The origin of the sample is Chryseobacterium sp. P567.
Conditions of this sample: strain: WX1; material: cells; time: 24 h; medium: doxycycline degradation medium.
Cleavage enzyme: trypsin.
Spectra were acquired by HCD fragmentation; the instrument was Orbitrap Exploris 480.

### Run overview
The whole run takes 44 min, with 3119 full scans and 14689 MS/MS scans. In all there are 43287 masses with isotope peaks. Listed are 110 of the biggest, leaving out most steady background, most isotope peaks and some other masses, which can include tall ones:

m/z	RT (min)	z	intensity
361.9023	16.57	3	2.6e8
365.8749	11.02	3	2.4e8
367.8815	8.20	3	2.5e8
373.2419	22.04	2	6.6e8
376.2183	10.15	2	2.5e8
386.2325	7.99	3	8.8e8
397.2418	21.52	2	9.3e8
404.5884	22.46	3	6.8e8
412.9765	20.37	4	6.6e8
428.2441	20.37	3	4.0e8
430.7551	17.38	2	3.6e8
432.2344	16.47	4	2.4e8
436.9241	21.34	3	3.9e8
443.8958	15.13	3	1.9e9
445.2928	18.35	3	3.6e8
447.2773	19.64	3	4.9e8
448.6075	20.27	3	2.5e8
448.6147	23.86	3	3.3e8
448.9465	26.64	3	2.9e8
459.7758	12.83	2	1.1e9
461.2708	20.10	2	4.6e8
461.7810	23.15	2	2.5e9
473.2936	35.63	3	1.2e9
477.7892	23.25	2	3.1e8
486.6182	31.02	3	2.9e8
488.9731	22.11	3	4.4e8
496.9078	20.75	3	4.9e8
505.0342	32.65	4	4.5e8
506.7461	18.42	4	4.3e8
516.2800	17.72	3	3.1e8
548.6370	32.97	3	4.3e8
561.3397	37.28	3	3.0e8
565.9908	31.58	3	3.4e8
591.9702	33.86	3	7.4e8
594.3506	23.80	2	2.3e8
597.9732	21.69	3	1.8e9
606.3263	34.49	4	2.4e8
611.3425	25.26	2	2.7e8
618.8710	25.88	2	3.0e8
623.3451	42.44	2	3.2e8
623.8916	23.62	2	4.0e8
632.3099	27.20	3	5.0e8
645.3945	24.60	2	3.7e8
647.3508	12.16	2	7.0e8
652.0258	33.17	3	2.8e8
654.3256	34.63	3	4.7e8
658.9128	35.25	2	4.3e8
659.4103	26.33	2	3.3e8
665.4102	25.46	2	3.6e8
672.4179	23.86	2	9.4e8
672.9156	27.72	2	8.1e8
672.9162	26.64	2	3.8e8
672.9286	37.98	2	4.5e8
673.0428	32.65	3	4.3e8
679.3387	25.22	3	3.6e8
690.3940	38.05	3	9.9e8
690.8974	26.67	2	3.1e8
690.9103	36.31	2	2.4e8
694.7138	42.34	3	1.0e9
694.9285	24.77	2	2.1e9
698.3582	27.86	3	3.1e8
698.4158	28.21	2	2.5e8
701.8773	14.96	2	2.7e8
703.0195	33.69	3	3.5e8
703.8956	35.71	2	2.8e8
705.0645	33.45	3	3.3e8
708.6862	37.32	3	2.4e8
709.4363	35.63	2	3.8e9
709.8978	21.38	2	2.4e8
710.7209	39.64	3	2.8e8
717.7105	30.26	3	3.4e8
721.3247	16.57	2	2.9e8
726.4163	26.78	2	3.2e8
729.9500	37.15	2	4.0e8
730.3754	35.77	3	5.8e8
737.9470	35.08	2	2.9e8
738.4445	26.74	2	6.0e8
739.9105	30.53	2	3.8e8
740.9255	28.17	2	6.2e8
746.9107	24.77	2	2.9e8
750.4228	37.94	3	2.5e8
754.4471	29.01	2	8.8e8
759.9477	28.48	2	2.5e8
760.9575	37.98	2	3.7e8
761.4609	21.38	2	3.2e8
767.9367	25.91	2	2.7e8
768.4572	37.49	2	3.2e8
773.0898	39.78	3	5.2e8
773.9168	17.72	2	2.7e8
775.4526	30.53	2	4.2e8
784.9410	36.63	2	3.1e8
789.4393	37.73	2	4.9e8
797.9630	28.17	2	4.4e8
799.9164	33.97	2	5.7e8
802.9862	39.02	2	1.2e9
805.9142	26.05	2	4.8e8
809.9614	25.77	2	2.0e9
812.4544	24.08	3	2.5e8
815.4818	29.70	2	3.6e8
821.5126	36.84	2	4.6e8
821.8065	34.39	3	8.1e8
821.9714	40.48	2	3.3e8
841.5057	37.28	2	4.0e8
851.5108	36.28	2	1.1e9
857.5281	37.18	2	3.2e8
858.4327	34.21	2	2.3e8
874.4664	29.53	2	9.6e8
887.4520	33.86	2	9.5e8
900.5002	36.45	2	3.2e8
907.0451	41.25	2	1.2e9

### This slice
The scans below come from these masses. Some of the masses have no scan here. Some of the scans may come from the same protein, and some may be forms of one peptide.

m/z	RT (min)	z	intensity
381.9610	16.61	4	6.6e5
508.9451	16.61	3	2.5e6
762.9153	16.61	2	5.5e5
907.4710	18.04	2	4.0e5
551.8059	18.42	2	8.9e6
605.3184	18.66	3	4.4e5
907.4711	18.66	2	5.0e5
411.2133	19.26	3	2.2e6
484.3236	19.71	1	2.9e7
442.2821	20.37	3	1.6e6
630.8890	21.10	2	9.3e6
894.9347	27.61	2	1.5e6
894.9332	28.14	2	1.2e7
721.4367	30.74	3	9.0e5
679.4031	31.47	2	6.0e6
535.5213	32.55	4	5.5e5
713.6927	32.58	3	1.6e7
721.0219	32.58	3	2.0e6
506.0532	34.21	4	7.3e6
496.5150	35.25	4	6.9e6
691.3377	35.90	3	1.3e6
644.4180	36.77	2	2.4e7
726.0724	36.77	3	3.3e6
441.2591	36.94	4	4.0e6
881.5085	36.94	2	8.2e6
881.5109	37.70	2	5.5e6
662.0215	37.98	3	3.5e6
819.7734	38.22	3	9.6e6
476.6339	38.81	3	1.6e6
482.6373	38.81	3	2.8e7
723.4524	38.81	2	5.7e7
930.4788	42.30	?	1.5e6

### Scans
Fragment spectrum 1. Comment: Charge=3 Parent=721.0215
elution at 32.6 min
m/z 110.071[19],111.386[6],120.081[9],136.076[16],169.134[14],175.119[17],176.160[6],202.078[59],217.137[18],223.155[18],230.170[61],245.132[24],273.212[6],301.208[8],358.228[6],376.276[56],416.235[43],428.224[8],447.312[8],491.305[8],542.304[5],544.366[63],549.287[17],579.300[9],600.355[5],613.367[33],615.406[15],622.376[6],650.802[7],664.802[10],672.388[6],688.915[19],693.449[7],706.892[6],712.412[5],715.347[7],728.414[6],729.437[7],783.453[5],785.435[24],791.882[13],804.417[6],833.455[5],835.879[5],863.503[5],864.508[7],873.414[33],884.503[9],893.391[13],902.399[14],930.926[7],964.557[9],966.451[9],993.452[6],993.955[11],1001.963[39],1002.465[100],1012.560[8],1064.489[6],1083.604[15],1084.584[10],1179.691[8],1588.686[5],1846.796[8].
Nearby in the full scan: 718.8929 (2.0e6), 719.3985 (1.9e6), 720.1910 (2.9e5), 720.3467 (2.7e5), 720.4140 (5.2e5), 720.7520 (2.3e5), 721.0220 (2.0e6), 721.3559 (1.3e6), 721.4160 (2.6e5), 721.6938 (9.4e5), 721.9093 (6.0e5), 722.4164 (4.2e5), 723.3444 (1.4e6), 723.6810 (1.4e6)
Proposed peptide: (tmt)-ADYPQMELEVNEDK(tmt) plus a sodium ion in place of a proton (+21.982 Da), site not determined, probability 90%
Source protein: Efflux RND transporter permease subunit (EU348_18560, A0A411DRR7, Chryseobacterium indologenes)
Labelled peaks: 136.076 = Imm-Y, 230.170 = whole tag, 273.212 = a1, 301.208 = b1, 376.276 = y1, 416.235 = b2, 491.305 = y2, 549.287 = y7++, 579.300 = b3, 715.347 = precursor-NH3+++, 791.882 = y11++, 804.417 = b5, 833.455 = y5, 873.414 = y12++, 930.926 = y13++, 1064.489 = b7

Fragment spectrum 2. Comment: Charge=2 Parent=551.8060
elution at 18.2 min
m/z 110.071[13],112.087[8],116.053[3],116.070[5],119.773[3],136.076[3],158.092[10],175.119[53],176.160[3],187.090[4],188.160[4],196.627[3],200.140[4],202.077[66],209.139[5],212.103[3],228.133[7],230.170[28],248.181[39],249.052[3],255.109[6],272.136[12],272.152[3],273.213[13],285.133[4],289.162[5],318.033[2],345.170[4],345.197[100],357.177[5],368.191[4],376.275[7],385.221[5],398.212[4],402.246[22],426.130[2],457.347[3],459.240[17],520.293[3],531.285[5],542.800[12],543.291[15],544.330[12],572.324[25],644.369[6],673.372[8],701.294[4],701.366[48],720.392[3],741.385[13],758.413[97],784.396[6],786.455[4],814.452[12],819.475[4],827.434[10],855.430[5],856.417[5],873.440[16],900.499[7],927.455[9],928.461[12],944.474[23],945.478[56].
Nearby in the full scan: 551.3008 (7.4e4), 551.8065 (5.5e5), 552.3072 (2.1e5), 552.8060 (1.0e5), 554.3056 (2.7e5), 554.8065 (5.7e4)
Proposed peptide: (tmt)-DVQELNR, probability 60%; anything else, probability 40%
Source protein: ATP-binding protein (QX233_19000, A0AAJ1VLW2, Chryseobacterium gambrini), if the peptide is right
Labelled peaks: 112.087 = Imm-R-NH3, 158.092 = y1-NH3, 175.119 = y1, 200.140 = int VQ-CO, 228.133 = int VQ, 230.170 = whole tag, 272.136 = y2-NH3, 289.162 = y2, 345.197 = b1, 357.177 = int VQE, 385.221 = y3-NH3, 402.246 = y3, 531.285 = y4, 542.800 = precursor-H2O++, 543.291 = precursor-NH3++, 544.330 = a3, 572.324 = b3, 673.372 = a4, 701.366 = b4, 741.385 = y6-NH3, 758.413 = y6, 786.455 = a5, 814.452 = b5

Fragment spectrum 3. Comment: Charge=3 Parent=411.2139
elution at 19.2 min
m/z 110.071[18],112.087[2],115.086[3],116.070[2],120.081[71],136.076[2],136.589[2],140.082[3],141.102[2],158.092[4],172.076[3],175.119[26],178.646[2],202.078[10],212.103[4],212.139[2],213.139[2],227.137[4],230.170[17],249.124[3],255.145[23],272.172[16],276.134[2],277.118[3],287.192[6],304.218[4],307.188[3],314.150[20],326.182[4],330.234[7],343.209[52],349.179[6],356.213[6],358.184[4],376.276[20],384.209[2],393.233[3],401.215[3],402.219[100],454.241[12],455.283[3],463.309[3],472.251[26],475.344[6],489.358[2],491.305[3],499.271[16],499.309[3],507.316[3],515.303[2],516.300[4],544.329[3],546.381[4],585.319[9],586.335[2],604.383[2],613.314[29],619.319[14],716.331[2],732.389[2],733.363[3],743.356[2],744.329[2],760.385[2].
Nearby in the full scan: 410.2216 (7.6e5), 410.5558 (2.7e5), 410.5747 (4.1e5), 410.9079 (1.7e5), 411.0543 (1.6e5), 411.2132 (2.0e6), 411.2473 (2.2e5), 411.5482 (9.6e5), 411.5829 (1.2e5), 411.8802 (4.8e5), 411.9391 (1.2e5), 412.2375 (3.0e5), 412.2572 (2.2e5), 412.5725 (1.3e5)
Proposed peptide: (tmt)-GDPNFEAPR, probability 99%
Source protein: Glucosidase (EG352_17545, A0A4U8VZU3, Chryseobacterium indologenes)
Labelled peaks: 112.087 = Imm-R-NH3, 120.081 = Imm-F, 136.589 = y2++, 158.092 = y1-NH3, 175.119 = y1, 212.103 = int PN, 230.170 = whole tag, 249.124 = int FE-CO, 255.145 = y2-NH3, 272.172 = y2, 277.118 = int FE, 287.192 = b1, 326.182 = y3-NH3, 343.209 = y3, 384.209 = b2-H2O, 402.219 = b2, 454.241 = y4-H2O, 472.251 = y4, 499.271 = b3, 585.319 = a4, 613.314 = b4, 619.319 = y5, 716.331 = y6-NH3, 732.389 = a5, 733.363 = y6, 743.356 = b5-NH3, 760.385 = b5

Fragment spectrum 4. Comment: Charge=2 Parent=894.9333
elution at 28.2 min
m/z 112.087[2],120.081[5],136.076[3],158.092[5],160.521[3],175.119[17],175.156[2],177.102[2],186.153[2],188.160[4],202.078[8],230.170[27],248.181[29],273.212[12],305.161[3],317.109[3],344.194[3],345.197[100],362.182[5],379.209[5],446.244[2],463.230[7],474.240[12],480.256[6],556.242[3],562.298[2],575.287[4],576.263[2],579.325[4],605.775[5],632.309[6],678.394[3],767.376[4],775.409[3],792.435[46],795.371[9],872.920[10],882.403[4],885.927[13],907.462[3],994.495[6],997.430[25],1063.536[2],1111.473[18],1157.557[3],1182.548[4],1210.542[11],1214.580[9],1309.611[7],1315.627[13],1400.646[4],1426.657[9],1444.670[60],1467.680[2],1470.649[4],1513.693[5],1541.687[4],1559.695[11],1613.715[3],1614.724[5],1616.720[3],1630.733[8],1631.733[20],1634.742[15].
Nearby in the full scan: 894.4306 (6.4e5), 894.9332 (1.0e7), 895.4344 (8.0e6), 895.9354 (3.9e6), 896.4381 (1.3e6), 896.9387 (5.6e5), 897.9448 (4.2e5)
Proposed peptide: (tmt)-N(deam)ETGYSDNVISGFR, probability 65%; (tmt)-N(deam)ETGYSDNIVSGFR, probability 5%; anything else, probability 30%
The order of two neighbouring residues is in doubt.
Labelled peaks (first sequence): 112.087 = Imm-R-NH3, 120.081 = Imm-F, 136.076 = Imm-Y, 158.092 = y1-NH3, 175.119 = y1, 230.170 = whole tag, 305.161 = y2-NH3, 317.109 = int SDN, 345.197 = b1, 362.182 = y3-NH3, 379.209 = y3, 446.244 = a2, 474.240 = b2, 562.298 = y5-NH3, 575.287 = b3, 579.325 = y5, 632.309 = b4, 678.394 = y6, 767.376 = a5, 775.409 = y7-NH3, 792.435 = y7, 795.371 = b5, 882.403 = b6, 885.927 = precursor-H2O++, 907.462 = y8, 994.495 = y9, 997.430 = b7, 1111.473 = b8, 1157.557 = y10, 1182.548 = a9, 1210.542 = b9, 1214.580 = y11, 1315.627 = y12, 1426.657 = y13-H2O, 1444.670 = y13, 1467.680 = b12

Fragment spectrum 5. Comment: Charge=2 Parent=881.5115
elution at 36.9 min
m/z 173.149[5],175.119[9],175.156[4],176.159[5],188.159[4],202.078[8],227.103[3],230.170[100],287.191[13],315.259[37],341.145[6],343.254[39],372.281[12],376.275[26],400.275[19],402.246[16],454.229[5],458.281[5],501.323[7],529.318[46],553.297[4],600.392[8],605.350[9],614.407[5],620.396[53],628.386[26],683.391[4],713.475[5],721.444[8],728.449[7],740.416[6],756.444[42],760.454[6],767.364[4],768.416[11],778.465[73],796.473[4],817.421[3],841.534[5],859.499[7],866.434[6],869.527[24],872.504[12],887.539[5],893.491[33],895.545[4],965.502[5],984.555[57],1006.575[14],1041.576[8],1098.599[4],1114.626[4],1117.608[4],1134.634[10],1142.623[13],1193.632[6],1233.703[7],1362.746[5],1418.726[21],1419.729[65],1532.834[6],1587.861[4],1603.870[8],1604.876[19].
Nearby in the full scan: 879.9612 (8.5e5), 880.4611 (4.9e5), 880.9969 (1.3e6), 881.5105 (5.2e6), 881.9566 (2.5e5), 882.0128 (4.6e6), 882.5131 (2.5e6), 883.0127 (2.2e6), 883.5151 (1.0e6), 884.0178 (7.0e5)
Proposed peptide: (tmt)-GIEVQLN(deam)GTPFK(tmt), probability 99%
Source protein: SusC/RagA family TonB-linked outer membrane protein (AOB46_06790, A0A0N0IX52, Chryseobacterium indologenes)
Labelled peaks: 230.170 = whole tag, 287.191 = b1, 372.281 = a2, 376.275 = y1, 400.275 = b2, 501.323 = a3, 529.318 = b3, 600.392 = a4, 620.396 = y3, 628.386 = b4, 721.444 = y4, 728.449 = a5, 756.444 = b5, 760.454 = y5-H2O, 778.465 = y5, 841.534 = a6, 869.527 = b6, 872.504 = precursor-H2O++, 893.491 = y6, 984.555 = b7, 1006.575 = y7, 1041.576 = b8, 1114.626 = a9, 1117.608 = y8-NH3, 1134.634 = y8, 1142.623 = b9, 1233.703 = y9, 1362.746 = y10

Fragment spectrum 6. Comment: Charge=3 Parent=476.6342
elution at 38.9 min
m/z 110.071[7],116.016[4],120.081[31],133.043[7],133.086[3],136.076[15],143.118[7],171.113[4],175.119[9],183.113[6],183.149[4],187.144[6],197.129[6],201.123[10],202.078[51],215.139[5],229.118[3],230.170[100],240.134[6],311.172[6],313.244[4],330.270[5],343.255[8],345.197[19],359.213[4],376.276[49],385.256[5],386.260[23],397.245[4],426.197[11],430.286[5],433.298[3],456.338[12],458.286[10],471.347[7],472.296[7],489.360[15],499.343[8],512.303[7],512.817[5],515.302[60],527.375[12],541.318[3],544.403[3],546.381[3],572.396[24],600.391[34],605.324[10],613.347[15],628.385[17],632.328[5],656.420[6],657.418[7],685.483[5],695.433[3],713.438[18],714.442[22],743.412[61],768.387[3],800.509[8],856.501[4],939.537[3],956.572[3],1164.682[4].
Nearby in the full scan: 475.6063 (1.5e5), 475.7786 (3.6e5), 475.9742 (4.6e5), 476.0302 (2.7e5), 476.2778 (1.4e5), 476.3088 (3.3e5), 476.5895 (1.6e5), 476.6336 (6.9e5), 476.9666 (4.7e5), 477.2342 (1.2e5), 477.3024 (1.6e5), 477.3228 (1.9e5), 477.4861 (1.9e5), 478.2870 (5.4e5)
Proposed peptide: (tmt)-DIGIDIT(-h2o)LK(tmt), probability 90%
Source protein: SusC/RagA family TonB-linked outer membrane protein (AOB46_06790, A0A0N0IX52, Chryseobacterium indologenes)
Labelled peaks: 230.170 = whole tag, 345.197 = b1, 376.276 = y1, 430.286 = a2, 458.286 = b2, 471.347 = y2-H2O, 489.360 = y2, 515.302 = b3, 572.396 = y3, 600.391 = a4, 628.385 = b4, 685.483 = y4, 714.442 = precursor++, 743.412 = b5, 800.509 = y5, 856.501 = b6, 939.537 = b7

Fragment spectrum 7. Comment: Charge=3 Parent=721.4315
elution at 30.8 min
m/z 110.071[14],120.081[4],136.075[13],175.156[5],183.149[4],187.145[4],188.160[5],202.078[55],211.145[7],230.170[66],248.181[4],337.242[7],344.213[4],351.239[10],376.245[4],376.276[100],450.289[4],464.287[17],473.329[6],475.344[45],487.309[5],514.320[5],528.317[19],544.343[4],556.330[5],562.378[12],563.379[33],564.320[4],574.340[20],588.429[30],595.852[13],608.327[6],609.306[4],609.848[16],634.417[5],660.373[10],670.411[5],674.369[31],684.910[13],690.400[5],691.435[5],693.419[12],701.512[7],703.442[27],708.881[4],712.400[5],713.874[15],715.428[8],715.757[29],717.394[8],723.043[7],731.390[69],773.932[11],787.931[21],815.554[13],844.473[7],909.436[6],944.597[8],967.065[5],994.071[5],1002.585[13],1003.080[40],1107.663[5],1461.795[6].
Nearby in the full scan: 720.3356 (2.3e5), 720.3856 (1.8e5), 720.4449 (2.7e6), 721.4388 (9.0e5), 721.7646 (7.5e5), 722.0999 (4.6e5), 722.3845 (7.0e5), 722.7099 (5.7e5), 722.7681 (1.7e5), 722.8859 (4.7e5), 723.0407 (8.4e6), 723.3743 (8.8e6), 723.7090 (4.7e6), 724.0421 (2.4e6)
Proposed peptide: (tmt)-NK(tmt)PEQYENIIVK(tmt), probability 99%
Source protein: Efflux RND transporter permease subunit (EU348_18560, A0A411DRR7, Chryseobacterium indologenes)
Labelled peaks: 136.075 = Imm-Y, 230.170 = whole tag, 344.213 = b1, 351.239 = b2++, 376.276 = y1, 464.287 = b4++, 475.344 = y2, 528.317 = b5++, 588.429 = y3, 609.848 = b6++, 674.369 = b7++, 701.512 = y4, 715.428 = precursor-H2O+++, 715.757 = precursor-NH3+++, 731.390 = b8++, 787.931 = b9++, 815.554 = y5, 844.473 = b10++, 944.597 = y6, 1107.663 = y7

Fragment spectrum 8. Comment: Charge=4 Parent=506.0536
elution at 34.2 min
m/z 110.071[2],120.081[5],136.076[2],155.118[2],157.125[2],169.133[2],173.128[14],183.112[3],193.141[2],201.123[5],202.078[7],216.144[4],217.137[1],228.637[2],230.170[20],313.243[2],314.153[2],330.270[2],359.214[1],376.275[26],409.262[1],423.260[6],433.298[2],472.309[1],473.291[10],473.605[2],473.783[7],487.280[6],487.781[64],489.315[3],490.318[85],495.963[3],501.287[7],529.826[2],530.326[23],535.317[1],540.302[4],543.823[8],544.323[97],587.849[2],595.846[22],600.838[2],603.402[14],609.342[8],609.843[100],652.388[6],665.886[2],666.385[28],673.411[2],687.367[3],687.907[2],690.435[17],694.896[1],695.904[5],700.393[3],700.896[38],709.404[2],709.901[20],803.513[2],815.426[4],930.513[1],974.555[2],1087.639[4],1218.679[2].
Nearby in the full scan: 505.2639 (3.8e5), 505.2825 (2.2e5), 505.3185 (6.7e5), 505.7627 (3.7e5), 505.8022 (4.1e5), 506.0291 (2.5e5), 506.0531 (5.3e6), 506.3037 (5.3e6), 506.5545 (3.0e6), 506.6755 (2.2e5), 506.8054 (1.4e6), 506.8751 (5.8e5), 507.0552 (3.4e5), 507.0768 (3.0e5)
Proposed peptide: (tmt)-EK(tmt)EELMLSINK(tmt), probability 99%
Source protein: DUF3822 family protein (EG352_18880, A0A1Z3W803, Chryseobacterium indologenes)
Labelled peaks: 173.128 = int LS-CO, 183.112 = int LS-H2O, 201.123 = int LS, 230.170 = whole tag, 359.214 = b1, 376.275 = y1, 423.260 = b3++, 472.309 = y2-H2O, 473.291 = y2-NH3, 487.781 = b4++, 490.318 = y2, 535.317 = b5-H2O++, 544.323 = b5++, 600.838 = b6-H2O++, 603.402 = y3, 609.843 = b6++, 666.385 = b7++, 673.411 = y4-NH3, 690.435 = y4, 700.896 = b8-H2O++, 709.901 = b8++, 803.513 = y5, 974.555 = b4, 1087.639 = b5, 1218.679 = b6

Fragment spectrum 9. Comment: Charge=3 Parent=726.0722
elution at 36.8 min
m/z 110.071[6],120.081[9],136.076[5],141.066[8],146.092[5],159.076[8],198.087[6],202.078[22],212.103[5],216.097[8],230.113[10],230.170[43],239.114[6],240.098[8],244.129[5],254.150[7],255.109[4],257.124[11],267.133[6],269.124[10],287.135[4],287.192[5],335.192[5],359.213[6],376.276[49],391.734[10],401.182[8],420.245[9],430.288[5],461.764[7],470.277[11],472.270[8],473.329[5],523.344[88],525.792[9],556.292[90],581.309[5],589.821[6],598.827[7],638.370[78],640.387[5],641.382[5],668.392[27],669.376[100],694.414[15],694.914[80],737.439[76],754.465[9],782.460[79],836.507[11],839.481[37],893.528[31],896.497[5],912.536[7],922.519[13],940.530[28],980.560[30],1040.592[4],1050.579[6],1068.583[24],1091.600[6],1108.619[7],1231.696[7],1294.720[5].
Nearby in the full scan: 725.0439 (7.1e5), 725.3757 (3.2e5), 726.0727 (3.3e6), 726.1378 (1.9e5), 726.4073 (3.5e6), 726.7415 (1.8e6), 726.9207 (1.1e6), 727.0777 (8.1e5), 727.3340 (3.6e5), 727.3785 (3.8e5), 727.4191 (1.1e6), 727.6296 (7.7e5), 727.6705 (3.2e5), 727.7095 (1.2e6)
Proposed peptide: (tmt)-GPGDILGTQQSGVVDFK(tmt), probability 99%
Source protein: ATP-dependent DNA helicase RecG (recG, A0AAD0YWS7, Chryseobacterium indologenes)
Labelled peaks: 120.081 = Imm-F, 141.066 = int GT-H2O, 159.076 = int GT, 198.087 = int QS-H2O, 212.103 = int TQ-H2O, 216.097 = int QS, 230.113 = int TQ, 230.170 = whole tag, 244.129 = int SGV, 257.124 = int QQ, 269.124 = int GTQ-H2O, 287.135 = int GTQ, 287.192 = b1, 376.276 = y1, 523.344 = y2, 556.292 = b4, 638.370 = y3, 641.382 = a5, 669.376 = b5, 737.439 = y4, 754.465 = a6, 782.460 = b6, 836.507 = y5, 839.481 = b7, 893.528 = y6, 912.536 = a8, 922.519 = b8-H2O, 940.530 = b8, 980.560 = y7, 1040.592 = a9, 1050.579 = b9-H2O, 1068.583 = b9, 1091.600 = y8-NH3, 1108.619 = y8

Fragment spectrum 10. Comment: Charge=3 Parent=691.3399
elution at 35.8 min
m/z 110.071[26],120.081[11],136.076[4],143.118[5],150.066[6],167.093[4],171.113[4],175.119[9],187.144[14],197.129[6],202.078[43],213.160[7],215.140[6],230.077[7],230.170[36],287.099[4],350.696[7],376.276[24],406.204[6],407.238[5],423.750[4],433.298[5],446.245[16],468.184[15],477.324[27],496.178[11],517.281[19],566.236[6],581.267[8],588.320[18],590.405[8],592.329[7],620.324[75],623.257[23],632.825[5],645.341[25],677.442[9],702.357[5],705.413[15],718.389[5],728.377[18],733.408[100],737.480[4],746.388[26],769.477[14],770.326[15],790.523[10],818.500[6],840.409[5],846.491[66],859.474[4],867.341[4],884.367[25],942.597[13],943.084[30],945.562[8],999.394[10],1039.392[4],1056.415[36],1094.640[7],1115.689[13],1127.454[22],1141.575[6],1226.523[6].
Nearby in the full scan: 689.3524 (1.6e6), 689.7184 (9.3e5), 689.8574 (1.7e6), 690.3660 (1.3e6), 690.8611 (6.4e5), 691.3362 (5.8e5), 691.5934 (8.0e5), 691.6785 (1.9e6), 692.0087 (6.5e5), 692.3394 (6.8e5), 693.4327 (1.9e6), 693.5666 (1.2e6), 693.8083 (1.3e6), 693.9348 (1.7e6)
Proposed peptide: (tmt)-FGGEILVAGN(deam)NFGC(cam)GSSR, probability 98%
Source protein: 3-isopropylmalate dehydratase small subunit (leuD, A0A411DMS8, Chryseobacterium indologenes)
Labelled peaks: 120.081 = Imm-F, 143.118 = int VA-CO, 171.113 = int VA, 175.119 = y1, 213.160 = int LV, 230.077 = int N(deam)N, 230.170 = whole tag, 287.099 = int GN(deam)N, 406.204 = y4, 566.236 = y5, 592.329 = a4, 620.324 = b4, 623.257 = y6, 705.413 = a5, 733.408 = b5, 770.326 = y7, 818.500 = a6, 846.491 = b6, 867.341 = y8-NH3, 884.367 = y8, 945.562 = b7, 999.394 = y9, 1039.392 = y10-NH3, 1056.415 = y10, 1127.454 = y11, 1226.523 = y12

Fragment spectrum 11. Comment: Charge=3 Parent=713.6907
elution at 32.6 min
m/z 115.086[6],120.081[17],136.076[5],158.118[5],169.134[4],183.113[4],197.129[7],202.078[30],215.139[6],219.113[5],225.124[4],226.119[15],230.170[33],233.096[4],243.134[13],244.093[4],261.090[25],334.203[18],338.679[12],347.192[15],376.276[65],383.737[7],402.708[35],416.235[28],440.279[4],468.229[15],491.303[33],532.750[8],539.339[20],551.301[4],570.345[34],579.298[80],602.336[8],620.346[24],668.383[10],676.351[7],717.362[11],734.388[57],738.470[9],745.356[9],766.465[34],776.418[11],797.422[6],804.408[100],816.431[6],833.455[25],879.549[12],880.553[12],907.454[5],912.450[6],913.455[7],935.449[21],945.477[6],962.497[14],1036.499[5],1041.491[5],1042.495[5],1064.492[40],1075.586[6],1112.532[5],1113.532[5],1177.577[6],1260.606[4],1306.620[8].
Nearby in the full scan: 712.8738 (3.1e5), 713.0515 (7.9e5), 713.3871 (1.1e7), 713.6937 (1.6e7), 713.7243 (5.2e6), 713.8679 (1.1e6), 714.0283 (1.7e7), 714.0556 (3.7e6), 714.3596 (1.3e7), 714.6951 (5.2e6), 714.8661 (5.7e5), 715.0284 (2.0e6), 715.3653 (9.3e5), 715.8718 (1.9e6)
Against scan 1, this peptide measures about 21.99 Da lighter. The peaks in common include scan 1's b2, b3, b5, b7, y1, y2 and y5.
Proposed peptide: (tmt)-ADYPQMELEVNEDK(tmt), probability 99%
Source protein: Efflux RND transporter permease subunit (EU348_18560, A0A411DRR7, Chryseobacterium indologenes)
Labelled peaks: 136.076 = Imm-Y, 215.139 = int EL-CO, 225.124 = int EL-H2O, 226.119 = int PQ, 230.170 = whole tag, 233.096 = int ME-CO, 243.134 = int EL, 244.093 = int NE, 261.090 = int ME, 376.276 = y1, 416.235 = b2, 491.303 = y2, 551.301 = a3, 579.298 = b3, 602.336 = y3-H2O, 620.346 = y3, 676.351 = b4, 717.362 = y4-NH3, 734.388 = y4, 776.418 = a5, 804.408 = b5, 816.431 = y5-NH3, 833.455 = y5, 907.454 = a6, 935.449 = b6, 945.477 = y6-NH3, 962.497 = y6, 1036.499 = a7, 1064.492 = b7, 1075.586 = y7, 1177.577 = b8, 1306.620 = b9

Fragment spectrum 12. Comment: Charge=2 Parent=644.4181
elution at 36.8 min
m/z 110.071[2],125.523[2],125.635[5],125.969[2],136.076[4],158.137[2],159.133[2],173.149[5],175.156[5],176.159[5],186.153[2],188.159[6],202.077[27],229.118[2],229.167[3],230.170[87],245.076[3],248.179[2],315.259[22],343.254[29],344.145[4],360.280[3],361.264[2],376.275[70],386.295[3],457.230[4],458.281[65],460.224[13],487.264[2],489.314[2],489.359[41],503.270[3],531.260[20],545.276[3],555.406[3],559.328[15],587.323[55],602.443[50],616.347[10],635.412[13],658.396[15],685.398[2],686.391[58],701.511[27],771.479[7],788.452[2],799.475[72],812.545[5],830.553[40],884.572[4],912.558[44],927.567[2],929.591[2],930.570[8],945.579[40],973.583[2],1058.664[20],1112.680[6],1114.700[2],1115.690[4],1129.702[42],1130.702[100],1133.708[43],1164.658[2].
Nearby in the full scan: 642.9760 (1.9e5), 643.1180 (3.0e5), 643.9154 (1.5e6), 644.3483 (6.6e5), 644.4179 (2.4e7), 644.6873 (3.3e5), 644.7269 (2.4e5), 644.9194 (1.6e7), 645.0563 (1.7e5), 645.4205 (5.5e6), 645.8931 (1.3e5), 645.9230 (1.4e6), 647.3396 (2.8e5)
Proposed peptide: (tmt)-LDEVLIK(tmt), probability 75%; (tmt)-IDEVLLK(tmt), probability 15%
Leucine and isoleucine cannot be told apart here.
Source protein: DUF3822 family protein (EG352_18880, A0A1Z3W803, Chryseobacterium indologenes)
Labelled peaks (first sequence): 229.118 = int EV, 230.170 = whole tag, 245.076 = int DE, 315.259 = a1, 343.254 = b1, 344.145 = int DEV, 376.275 = y1, 457.230 = int DEVL, 458.281 = b2, 489.359 = y2, 559.328 = a3, 587.323 = b3, 602.443 = y3, 635.412 = precursor-H2O++, 658.396 = a4, 686.391 = b4, 701.511 = y4, 771.479 = a5, 799.475 = b5, 812.545 = y5-H2O, 830.553 = y5, 912.558 = b6, 927.567 = y6-H2O, 945.579 = y6

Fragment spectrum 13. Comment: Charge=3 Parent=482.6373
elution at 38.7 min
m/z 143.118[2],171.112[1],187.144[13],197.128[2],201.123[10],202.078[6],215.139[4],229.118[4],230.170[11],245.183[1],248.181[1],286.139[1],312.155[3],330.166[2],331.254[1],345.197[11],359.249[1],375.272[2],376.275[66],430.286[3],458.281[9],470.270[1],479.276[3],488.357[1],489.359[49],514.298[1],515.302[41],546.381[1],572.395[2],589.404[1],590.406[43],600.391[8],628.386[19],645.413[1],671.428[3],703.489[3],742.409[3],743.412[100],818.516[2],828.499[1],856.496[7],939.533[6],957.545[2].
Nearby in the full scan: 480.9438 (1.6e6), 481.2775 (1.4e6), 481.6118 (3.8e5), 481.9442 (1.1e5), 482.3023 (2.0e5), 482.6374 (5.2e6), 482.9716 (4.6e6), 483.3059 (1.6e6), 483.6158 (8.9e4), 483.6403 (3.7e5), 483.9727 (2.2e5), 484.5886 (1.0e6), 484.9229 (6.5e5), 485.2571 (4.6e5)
Against scan 6, the neutral mass is about 18.01 Da heavier. The peaks in common include that scan's b1, b2, b3, b4, b5, b6, y1 and y2. Shifted by that mass: that scan's b7 to 957.545, y3 to 590.406, y4 to 703.489, y5 to 818.516.
Proposed peptide: (tmt)-DIGIDITLK(tmt), probability 99%
Source protein: SusC/RagA family TonB-linked outer membrane protein (AOB46_06790, A0A0N0IX52, Chryseobacterium indologenes)
Labelled peaks: 143.118 = int IG-CO, 171.112 = int IG, 187.144 = int IT-CO, 197.128 = int IT-H2O, 201.123 = int ID-CO, 215.139 = int IT, 229.118 = int ID, 230.170 = whole tag, 245.183 = y2++, 286.139 = int GID, 312.155 = int DIT-H2O, 330.166 = int DIT, 345.197 = b1, 359.249 = y1-NH3, 376.275 = y1, 430.286 = a2, 458.281 = b2, 489.359 = y2, 515.302 = b3, 572.395 = y3-H2O, 590.406 = y3, 600.391 = a4, 628.386 = b4, 703.489 = y4, 743.412 = b5, 818.516 = y5, 828.499 = a6, 856.496 = b6, 939.533 = b7-H2O, 957.545 = b7

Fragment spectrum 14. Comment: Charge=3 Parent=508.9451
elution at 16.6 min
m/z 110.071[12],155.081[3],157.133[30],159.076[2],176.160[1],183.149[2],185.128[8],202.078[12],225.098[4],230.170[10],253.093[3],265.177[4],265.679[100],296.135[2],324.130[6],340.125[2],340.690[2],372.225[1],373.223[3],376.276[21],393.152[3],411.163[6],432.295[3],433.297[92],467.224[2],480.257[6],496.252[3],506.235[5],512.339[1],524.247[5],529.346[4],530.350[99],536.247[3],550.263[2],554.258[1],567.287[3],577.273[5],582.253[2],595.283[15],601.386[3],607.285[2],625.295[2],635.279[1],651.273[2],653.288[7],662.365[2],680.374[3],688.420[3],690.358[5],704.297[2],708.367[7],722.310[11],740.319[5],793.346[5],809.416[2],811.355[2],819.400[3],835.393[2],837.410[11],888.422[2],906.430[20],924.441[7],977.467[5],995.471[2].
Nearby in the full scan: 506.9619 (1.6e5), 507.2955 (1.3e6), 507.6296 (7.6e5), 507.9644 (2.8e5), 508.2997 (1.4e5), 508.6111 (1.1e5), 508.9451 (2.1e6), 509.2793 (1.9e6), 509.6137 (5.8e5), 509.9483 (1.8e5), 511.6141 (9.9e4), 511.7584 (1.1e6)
Proposed peptide: AIADHSLESAPGK(tmt), probability 99%
Source protein: Efflux RND transporter permease subunit (EU348_18560, A0A411DRR7, Chryseobacterium indologenes)
Labelled peaks: 110.071 = Imm-H, 155.081 = int PG, 157.133 = a2, 159.076 = int SA, 185.128 = b2, 225.098 = int HS, 230.170 = whole tag, 253.093 = int DH, 265.679 = y3++, 324.130 = int ADH, 340.125 = int DHS, 376.276 = y1, 411.163 = int ADHS, 433.297 = y2, 467.224 = int HSLE, 512.339 = y3-H2O, 530.350 = y3, 567.287 = a6, 577.273 = b6-H2O, 595.283 = b6, 601.386 = y4, 680.374 = a7, 688.420 = y5, 690.358 = b7-H2O, 708.367 = b7, 809.416 = a8, 819.400 = b8-H2O, 837.410 = b8, 906.430 = b9-H2O, 924.441 = b9, 977.467 = b10-H2O, 995.471 = b10

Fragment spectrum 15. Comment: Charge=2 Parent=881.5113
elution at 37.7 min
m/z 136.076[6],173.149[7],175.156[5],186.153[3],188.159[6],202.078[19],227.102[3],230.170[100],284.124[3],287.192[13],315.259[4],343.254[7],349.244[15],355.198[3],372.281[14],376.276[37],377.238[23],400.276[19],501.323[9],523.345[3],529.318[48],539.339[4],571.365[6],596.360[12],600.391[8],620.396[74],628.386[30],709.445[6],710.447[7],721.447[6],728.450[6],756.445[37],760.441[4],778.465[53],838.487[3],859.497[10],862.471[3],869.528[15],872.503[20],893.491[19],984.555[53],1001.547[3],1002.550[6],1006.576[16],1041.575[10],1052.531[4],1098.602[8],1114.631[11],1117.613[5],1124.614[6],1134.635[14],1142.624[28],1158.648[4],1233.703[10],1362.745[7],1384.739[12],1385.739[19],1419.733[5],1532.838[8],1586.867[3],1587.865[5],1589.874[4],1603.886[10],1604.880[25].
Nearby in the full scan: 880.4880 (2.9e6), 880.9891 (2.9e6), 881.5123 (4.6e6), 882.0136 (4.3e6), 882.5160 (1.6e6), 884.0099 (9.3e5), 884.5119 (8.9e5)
Same precursor as scan 5. Recurring here: that scan's y3, y4, y5, y6, y7, y8, y9 and y10.
Proposed peptide: (tmt)-GIEVQLN(deam)GTPFK(tmt), probability 99%
Source protein: SusC/RagA family TonB-linked outer membrane protein (AOB46_06790, A0A0N0IX52, Chryseobacterium indologenes)
Labelled peaks: 230.170 = whole tag, 287.192 = b1, 372.281 = a2, 376.276 = y1, 400.276 = b2, 501.323 = a3, 523.345 = y2, 529.318 = b3, 600.391 = a4, 620.396 = y3, 628.386 = b4, 721.447 = y4, 728.450 = a5, 756.445 = b5, 778.465 = y5, 869.528 = b6, 872.503 = precursor-H2O++, 893.491 = y6, 984.555 = b7, 1006.576 = y7, 1041.575 = b8, 1114.631 = a9, 1117.613 = y8-NH3, 1124.614 = b9-H2O, 1134.635 = y8, 1142.624 = b9, 1233.703 = y9, 1362.745 = y10

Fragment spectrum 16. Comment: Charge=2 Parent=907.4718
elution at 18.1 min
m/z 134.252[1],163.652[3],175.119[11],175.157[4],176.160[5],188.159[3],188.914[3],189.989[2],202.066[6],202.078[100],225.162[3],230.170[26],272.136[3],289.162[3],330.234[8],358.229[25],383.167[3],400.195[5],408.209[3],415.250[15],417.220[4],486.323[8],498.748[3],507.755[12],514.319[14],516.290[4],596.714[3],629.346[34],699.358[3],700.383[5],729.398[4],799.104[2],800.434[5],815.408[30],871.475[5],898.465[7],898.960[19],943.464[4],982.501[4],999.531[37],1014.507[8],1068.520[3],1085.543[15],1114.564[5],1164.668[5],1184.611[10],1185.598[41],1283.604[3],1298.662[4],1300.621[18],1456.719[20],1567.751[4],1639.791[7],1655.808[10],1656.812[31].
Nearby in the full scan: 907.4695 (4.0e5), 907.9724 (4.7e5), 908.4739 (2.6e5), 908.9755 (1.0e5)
Proposed peptide: (tmt)-QGVN(deam)ADQAAVNVQNR, probability 99%
Source protein: Efflux RND transporter permease subunit (EU348_18560, A0A411DRR7, Chryseobacterium indologenes)
Labelled peaks: 175.119 = y1, 230.170 = whole tag, 272.136 = y2-NH3, 289.162 = y2, 330.234 = a1, 358.229 = b1, 400.195 = y3-NH3, 415.250 = b2, 417.220 = y3, 486.323 = a3, 514.319 = b3, 516.290 = y4, 629.346 = b4, 700.383 = b5, 729.398 = y6, 800.434 = y7, 815.408 = b6, 871.475 = y8, 898.465 = precursor-H2O++, 898.960 = precursor-NH3++, 943.464 = b7, 982.501 = y9-NH3, 999.531 = y9, 1014.507 = b8, 1068.520 = b9-NH3, 1085.543 = b9, 1114.564 = y10, 1184.611 = b10, 1185.598 = y11, 1283.604 = y12-NH3, 1298.662 = b11, 1300.621 = y12, 1456.719 = y14

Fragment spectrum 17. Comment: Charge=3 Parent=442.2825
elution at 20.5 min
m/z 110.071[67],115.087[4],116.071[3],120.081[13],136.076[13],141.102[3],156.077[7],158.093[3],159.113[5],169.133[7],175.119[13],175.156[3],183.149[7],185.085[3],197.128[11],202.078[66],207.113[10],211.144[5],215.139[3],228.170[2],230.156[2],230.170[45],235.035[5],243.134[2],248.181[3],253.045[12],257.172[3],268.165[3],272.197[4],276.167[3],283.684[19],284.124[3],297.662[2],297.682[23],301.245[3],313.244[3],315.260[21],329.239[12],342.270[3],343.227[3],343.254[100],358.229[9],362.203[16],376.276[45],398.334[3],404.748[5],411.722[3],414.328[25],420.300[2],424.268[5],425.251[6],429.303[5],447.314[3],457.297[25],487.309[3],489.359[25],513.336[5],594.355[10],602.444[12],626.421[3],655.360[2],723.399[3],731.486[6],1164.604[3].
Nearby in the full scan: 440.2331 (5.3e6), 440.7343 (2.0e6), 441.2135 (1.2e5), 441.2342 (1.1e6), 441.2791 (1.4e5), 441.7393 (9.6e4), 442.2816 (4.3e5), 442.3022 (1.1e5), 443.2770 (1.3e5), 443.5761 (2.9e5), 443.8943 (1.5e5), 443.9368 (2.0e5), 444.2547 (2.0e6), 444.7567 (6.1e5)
Proposed peptide: (tmt)-QVHEIIK(tmt), probability 90%
Source protein: tRNA-(Ms[2]io[6]A)-hydroxylase (EG352_14235, A0AAD0YXX5, Chryseobacterium indologenes)
Labelled peaks: 110.071 = Imm-H, 230.170 = whole tag, 297.682 = b3++, 358.229 = b1, 362.203 = b4++, 376.276 = y1, 429.303 = a2, 457.297 = b2, 489.359 = y2, 594.355 = b3, 602.444 = y3, 723.399 = b4, 731.486 = y4

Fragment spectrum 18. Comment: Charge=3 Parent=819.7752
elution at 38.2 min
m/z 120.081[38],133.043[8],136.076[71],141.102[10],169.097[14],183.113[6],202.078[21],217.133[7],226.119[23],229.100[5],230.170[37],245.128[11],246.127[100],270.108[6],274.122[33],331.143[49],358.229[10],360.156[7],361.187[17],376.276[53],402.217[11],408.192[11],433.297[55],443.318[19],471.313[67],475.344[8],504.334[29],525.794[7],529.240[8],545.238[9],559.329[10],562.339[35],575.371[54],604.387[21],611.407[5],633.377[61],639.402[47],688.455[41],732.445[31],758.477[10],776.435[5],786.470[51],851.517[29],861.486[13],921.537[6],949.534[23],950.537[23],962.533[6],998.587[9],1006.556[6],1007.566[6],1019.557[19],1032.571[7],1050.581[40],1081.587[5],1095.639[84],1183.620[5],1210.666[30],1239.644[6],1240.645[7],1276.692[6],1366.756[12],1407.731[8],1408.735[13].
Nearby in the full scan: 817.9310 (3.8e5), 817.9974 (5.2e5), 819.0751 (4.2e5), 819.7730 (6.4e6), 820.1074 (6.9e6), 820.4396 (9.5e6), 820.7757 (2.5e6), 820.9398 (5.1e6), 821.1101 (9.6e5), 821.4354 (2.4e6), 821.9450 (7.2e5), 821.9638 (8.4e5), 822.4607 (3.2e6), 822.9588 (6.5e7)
Proposed peptide: (tmt)-AGIPAFYTPAGYGTEVAEGK(tmt), probability 99%
Source protein: CoA transferase subunit A (EU348_08690, A0A411DLU1, Chryseobacterium indologenes)
Labelled peaks: 120.081 = Imm-F, 136.076 = Imm-Y, 141.102 = int PA-CO, 169.097 = int PA, 226.119 = int PAG, 230.170 = whole tag, 358.229 = b2, 376.276 = y1, 433.297 = y2, 443.318 = a3, 471.313 = b3, 562.339 = y3, 611.407 = a5, 633.377 = y4, 639.402 = b5, 732.445 = y5, 758.477 = a6, 786.470 = b6, 861.486 = y6, 921.537 = a7, 949.534 = b7, 950.537 = b7 13C, 962.533 = y7, 1019.557 = y8, 1032.571 = b8-H2O, 1050.581 = b8, 1239.644 = y10, 1240.645 = y10 13C, 1407.731 = y12

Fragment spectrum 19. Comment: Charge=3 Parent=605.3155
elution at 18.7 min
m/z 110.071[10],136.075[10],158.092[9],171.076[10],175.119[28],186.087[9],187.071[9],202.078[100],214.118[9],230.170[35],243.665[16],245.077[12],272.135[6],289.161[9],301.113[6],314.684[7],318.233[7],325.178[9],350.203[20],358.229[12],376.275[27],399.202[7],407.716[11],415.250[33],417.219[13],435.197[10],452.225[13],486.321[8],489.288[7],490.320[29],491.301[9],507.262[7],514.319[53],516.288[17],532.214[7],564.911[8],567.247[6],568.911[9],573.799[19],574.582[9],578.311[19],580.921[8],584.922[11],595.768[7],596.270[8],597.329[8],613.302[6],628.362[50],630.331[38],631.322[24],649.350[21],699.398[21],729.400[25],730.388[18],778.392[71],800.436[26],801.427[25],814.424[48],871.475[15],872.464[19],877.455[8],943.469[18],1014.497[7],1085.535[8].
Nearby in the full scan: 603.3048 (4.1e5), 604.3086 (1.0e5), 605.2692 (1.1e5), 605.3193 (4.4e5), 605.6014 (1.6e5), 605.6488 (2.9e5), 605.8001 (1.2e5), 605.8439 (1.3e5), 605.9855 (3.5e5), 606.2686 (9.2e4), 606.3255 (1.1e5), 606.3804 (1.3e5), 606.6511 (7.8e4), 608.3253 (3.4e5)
Same neutral mass as scan 16, in a different charge state. A modification may sit on another residue here, which would move the fragments between the two sites. Shared peaks include scan 16's b9, y1, y2, y3, y4, y6, y7 and y8.
Proposed peptide: (tmt)-QGVNADQ(deam)AAVNVQNR, probability 99%
Source protein: Efflux RND transporter permease subunit (EU348_18560, A0A411DRR7, Chryseobacterium indologenes)
Labelled peaks: 158.092 = y1-NH3, 175.119 = y1, 230.170 = whole tag, 272.135 = y2-NH3, 289.161 = y2, 301.113 = int NAD, 358.229 = b1, 415.250 = b2, 417.219 = y3, 486.321 = a3, 514.319 = b3, 516.288 = y4, 613.302 = y5-NH3, 628.362 = b4, 630.331 = y5, 699.398 = b5, 729.400 = y6, 800.436 = y7, 814.424 = b6, 871.475 = y8, 943.469 = b7, 1014.497 = b8, 1085.535 = b9

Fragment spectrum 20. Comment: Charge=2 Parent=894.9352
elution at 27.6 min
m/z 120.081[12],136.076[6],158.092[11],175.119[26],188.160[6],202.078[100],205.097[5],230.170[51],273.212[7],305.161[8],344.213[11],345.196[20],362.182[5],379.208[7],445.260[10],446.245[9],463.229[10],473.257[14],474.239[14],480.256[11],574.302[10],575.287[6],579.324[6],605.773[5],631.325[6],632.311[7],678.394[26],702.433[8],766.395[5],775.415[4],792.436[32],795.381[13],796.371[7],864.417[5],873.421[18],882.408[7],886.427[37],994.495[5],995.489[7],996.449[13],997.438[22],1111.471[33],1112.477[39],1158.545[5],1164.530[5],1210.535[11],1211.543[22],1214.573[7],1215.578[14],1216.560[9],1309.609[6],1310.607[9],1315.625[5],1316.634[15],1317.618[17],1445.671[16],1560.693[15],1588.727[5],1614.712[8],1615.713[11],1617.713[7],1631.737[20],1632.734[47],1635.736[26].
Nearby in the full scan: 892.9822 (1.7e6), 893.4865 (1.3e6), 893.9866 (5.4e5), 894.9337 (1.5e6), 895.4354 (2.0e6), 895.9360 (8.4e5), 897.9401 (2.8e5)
Proposed peptide: (tmt)-N(deam)ETGYSDNIVSGFR, probability 85%; (tmt)-N(deam)ETGYSDNVISGFR, probability 10%
The order of two neighbouring residues is in doubt.
Source protein: SusC/RagA family TonB-linked outer membrane protein (AOB46_06790, A0A0N0IX52, Chryseobacterium indologenes)
Labelled peaks (first sequence): 120.081 = Imm-F, 136.076 = Imm-Y, 158.092 = y1-NH3, 175.119 = y1, 230.170 = whole tag, 305.161 = y2-NH3, 345.196 = b1, 362.182 = y3-NH3, 379.208 = y3, 446.245 = a2, 474.239 = b2, 575.287 = b3, 632.311 = b4, 678.394 = y6, 775.415 = y7-NH3, 792.436 = y7, 795.381 = b5, 882.408 = b6, 886.427 = precursor-NH3++, 994.495 = y9, 997.438 = b7, 1111.471 = b8, 1112.477 = b8 13C, 1214.573 = y11, 1315.625 = y12

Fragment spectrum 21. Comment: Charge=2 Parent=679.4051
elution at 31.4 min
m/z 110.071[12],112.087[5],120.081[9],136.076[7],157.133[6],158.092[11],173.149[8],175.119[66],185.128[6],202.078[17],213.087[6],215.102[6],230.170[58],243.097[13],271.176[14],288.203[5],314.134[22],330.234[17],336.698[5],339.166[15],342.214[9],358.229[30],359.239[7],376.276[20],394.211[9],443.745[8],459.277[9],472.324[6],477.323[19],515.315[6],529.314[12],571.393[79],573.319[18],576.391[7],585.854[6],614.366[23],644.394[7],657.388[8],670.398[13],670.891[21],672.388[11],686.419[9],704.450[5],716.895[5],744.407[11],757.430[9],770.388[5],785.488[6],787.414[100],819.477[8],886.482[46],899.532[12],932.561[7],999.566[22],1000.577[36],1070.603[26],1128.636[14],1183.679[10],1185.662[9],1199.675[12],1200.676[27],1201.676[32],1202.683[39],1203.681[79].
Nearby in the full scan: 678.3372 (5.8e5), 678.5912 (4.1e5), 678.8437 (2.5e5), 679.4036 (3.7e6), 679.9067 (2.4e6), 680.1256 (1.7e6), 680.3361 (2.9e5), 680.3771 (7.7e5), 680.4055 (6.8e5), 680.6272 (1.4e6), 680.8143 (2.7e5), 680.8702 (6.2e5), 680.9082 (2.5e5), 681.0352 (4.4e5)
Proposed peptide: (tmt)-QTNVDVLALR, probability 99%
Source protein: SusC/RagA family TonB-linked outer membrane protein (AOB46_06790, A0A0N0IX52, Chryseobacterium indologenes)
Labelled peaks: 112.087 = Imm-R-NH3, 157.133 = int LA-CO, 158.092 = y1-NH3, 175.119 = y1, 185.128 = int LA, 215.102 = int VD, 230.170 = whole tag, 271.176 = y2-NH3, 288.203 = y2, 330.234 = a1, 342.214 = y3-NH3, 358.229 = b1, 359.239 = y3, 459.277 = b2, 472.324 = y4, 571.393 = y5, 573.319 = b3, 644.394 = a4, 670.398 = precursor-H2O++, 670.891 = precursor-NH3++, 672.388 = b4, 686.419 = y6, 770.388 = b5-NH3, 785.488 = y7, 787.414 = b5, 886.482 = b6, 899.532 = y8, 999.566 = b7, 1000.577 = y9, 1070.603 = b8, 1183.679 = b9

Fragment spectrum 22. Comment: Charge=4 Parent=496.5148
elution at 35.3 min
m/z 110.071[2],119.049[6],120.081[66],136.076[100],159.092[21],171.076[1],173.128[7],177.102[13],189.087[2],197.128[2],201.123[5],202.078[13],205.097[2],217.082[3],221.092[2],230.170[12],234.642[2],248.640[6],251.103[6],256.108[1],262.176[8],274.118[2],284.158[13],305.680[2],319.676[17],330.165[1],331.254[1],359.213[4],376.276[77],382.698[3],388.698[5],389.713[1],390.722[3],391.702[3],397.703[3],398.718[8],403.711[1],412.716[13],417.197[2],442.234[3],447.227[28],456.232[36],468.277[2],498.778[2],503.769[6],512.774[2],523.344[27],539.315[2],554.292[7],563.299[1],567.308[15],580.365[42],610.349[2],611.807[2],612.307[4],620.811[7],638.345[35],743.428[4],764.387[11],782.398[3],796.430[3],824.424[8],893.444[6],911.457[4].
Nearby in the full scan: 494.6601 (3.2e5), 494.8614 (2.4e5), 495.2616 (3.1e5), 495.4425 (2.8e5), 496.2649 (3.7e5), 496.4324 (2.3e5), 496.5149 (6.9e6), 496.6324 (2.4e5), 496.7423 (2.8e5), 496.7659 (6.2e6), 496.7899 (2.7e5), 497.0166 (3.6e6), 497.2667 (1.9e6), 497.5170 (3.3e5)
Proposed peptide: (tmt)-EHAAWSLTDYGFK(tmt), probability 99%
Source protein: 3-isopropylmalate dehydratase small subunit (leuD, A0A411DMS8, Chryseobacterium indologenes)
Labelled peaks: 110.071 = Imm-H, 120.081 = Imm-F, 136.076 = Imm-Y, 159.092 = Imm-W, 173.128 = int SL-CO, 177.102 = int GF-CO, 189.087 = int TD-CO, 201.123 = int SL, 205.097 = int GF, 217.082 = int TD, 221.092 = int YG, 230.170 = whole tag, 248.640 = b2++, 256.108 = int WS-H2O, 262.176 = y2++, 274.118 = int WS, 284.158 = b3++, 319.676 = b4++, 330.165 = int LTD, 359.213 = b1, 376.276 = y1, 403.711 = b5-H2O++, 412.716 = b5++, 417.197 = int SLTD, 447.227 = b6-H2O++, 456.232 = b6++, 468.277 = a2, 503.769 = b7-H2O++, 512.774 = b7++, 523.344 = y2, 539.315 = a3, 554.292 = b8-H2O++, 563.299 = b8++, 567.308 = b3, 580.365 = y3, 610.349 = a4, 611.807 = b9-H2O++, 620.811 = b9++, 638.345 = b4, 743.428 = y4, 796.430 = a5, 824.424 = b5, 893.444 = b6-H2O, 911.457 = b6

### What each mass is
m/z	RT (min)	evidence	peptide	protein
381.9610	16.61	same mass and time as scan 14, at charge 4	AIADHSLESAPGK(tmt)	Efflux RND transporter permease subunit (A0A411DRR7)
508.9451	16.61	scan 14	AIADHSLESAPGK(tmt)	Efflux RND transporter permease subunit (A0A411DRR7)
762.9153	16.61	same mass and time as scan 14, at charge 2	AIADHSLESAPGK(tmt)	Efflux RND transporter permease subunit (A0A411DRR7)
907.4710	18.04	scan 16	(tmt)-QGVN(deam)ADQAAVNVQNR	Efflux RND transporter permease subunit (A0A411DRR7)
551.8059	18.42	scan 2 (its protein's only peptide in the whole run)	(tmt)-DVQELNR (uncertain)	ATP-binding protein (A0AAJ1VLW2), if the peptide is right (rests on one peptide)
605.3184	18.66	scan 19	(tmt)-QGVNADQ(deam)AAVNVQNR	Efflux RND transporter permease subunit (A0A411DRR7)
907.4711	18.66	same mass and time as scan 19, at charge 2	(tmt)-QGVNADQ(deam)AAVNVQNR	Efflux RND transporter permease subunit (A0A411DRR7)
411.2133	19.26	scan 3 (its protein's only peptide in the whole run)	(tmt)-GDPNFEAPR	Glucosidase (A0A4U8VZU3) (rests on one peptide)
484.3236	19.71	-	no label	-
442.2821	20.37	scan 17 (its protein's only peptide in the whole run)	(tmt)-QVHEIIK(tmt)	tRNA-(Ms[2]io[6]A)-hydroxylase (A0AAD0YXX5) (rests on one peptide)
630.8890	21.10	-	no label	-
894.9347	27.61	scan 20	(tmt)-N(deam)ETGYSDNIVSGFR	SusC/RagA family TonB-linked outer membrane protein (A0A0N0IX52)
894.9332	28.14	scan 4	(tmt)-N(deam)ETGYSDNVISGFR (uncertain)	-
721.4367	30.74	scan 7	(tmt)-NK(tmt)PEQYENIIVK(tmt)	Efflux RND transporter permease subunit (A0A411DRR7)
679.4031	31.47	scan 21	(tmt)-QTNVDVLALR	SusC/RagA family TonB-linked outer membrane protein (A0A0N0IX52)
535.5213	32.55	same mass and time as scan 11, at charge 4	(tmt)-ADYPQMELEVNEDK(tmt)	Efflux RND transporter permease subunit (A0A411DRR7)
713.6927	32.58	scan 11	(tmt)-ADYPQMELEVNEDK(tmt)	Efflux RND transporter permease subunit (A0A411DRR7)
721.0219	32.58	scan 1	(tmt)-ADYPQMELEVNEDK(tmt) + a sodium ion in place of a proton (+21.982 Da) (site open)	Efflux RND transporter permease subunit (A0A411DRR7)
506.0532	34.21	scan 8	(tmt)-EK(tmt)EELMLSINK(tmt)	DUF3822 family protein (A0A1Z3W803)
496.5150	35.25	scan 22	(tmt)-EHAAWSLTDYGFK(tmt)	leuD
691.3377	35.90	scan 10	(tmt)-FGGEILVAGN(deam)NFGC(cam)GSSR	leuD
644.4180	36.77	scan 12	(tmt)-LDEVLIK(tmt) (I or L uncertain)	DUF3822 family protein (A0A1Z3W803)
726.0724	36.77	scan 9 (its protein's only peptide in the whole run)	(tmt)-GPGDILGTQQSGVVDFK(tmt)	recG (rests on one peptide)
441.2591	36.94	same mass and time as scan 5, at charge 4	(tmt)-GIEVQLN(deam)GTPFK(tmt)	SusC/RagA family TonB-linked outer membrane protein (A0A0N0IX52)
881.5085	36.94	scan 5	(tmt)-GIEVQLN(deam)GTPFK(tmt)	SusC/RagA family TonB-linked outer membrane protein (A0A0N0IX52)
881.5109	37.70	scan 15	(tmt)-GIEVQLN(deam)GTPFK(tmt)	SusC/RagA family TonB-linked outer membrane protein (A0A0N0IX52)
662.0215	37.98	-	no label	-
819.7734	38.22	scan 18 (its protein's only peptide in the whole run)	(tmt)-AGIPAFYTPAGYGTEVAEGK(tmt)	CoA transferase subunit A (A0A411DLU1) (rests on one peptide)
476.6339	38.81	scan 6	(tmt)-DIGIDIT(-h2o)LK(tmt)	SusC/RagA family TonB-linked outer membrane protein (A0A0N0IX52)
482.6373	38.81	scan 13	(tmt)-DIGIDITLK(tmt)	SusC/RagA family TonB-linked outer membrane protein (A0A0N0IX52)
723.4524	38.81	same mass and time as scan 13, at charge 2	(tmt)-DIGIDITLK(tmt)	SusC/RagA family TonB-linked outer membrane protein (A0A0N0IX52)
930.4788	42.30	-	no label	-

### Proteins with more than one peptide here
- Scans 1, 7, 11, 14, 16 and 19: 4 peptides of Efflux RND transporter permease subunit (EU348_18560, A0A411DRR7, Chryseobacterium indologenes). These scans cover residues 96-110, 208-220, 240-251 and 721-734 of its 1052 residues.
- Scans 5, 6, 13, 15, 20 and 21: 4 peptides of SusC/RagA family TonB-linked outer membrane protein (AOB46_06790, A0A0N0IX52, Chryseobacterium indologenes). These scans cover residues 349-362, 366-375, 711-722 and 973-981 of its 982 residues.
- Scans 8 and 12: 2 peptides of DUF3822 family protein (EG352_18880, A0A1Z3W803, Chryseobacterium indologenes). These scans cover residues 44-50 and 91-101 of its 238 residues.
- Scans 10 and 22: 2 peptides of 3-isopropylmalate dehydratase small subunit (leuD, A0A411DMS8, Chryseobacterium indologenes). These scans cover residues 66-96 of its 202 residues.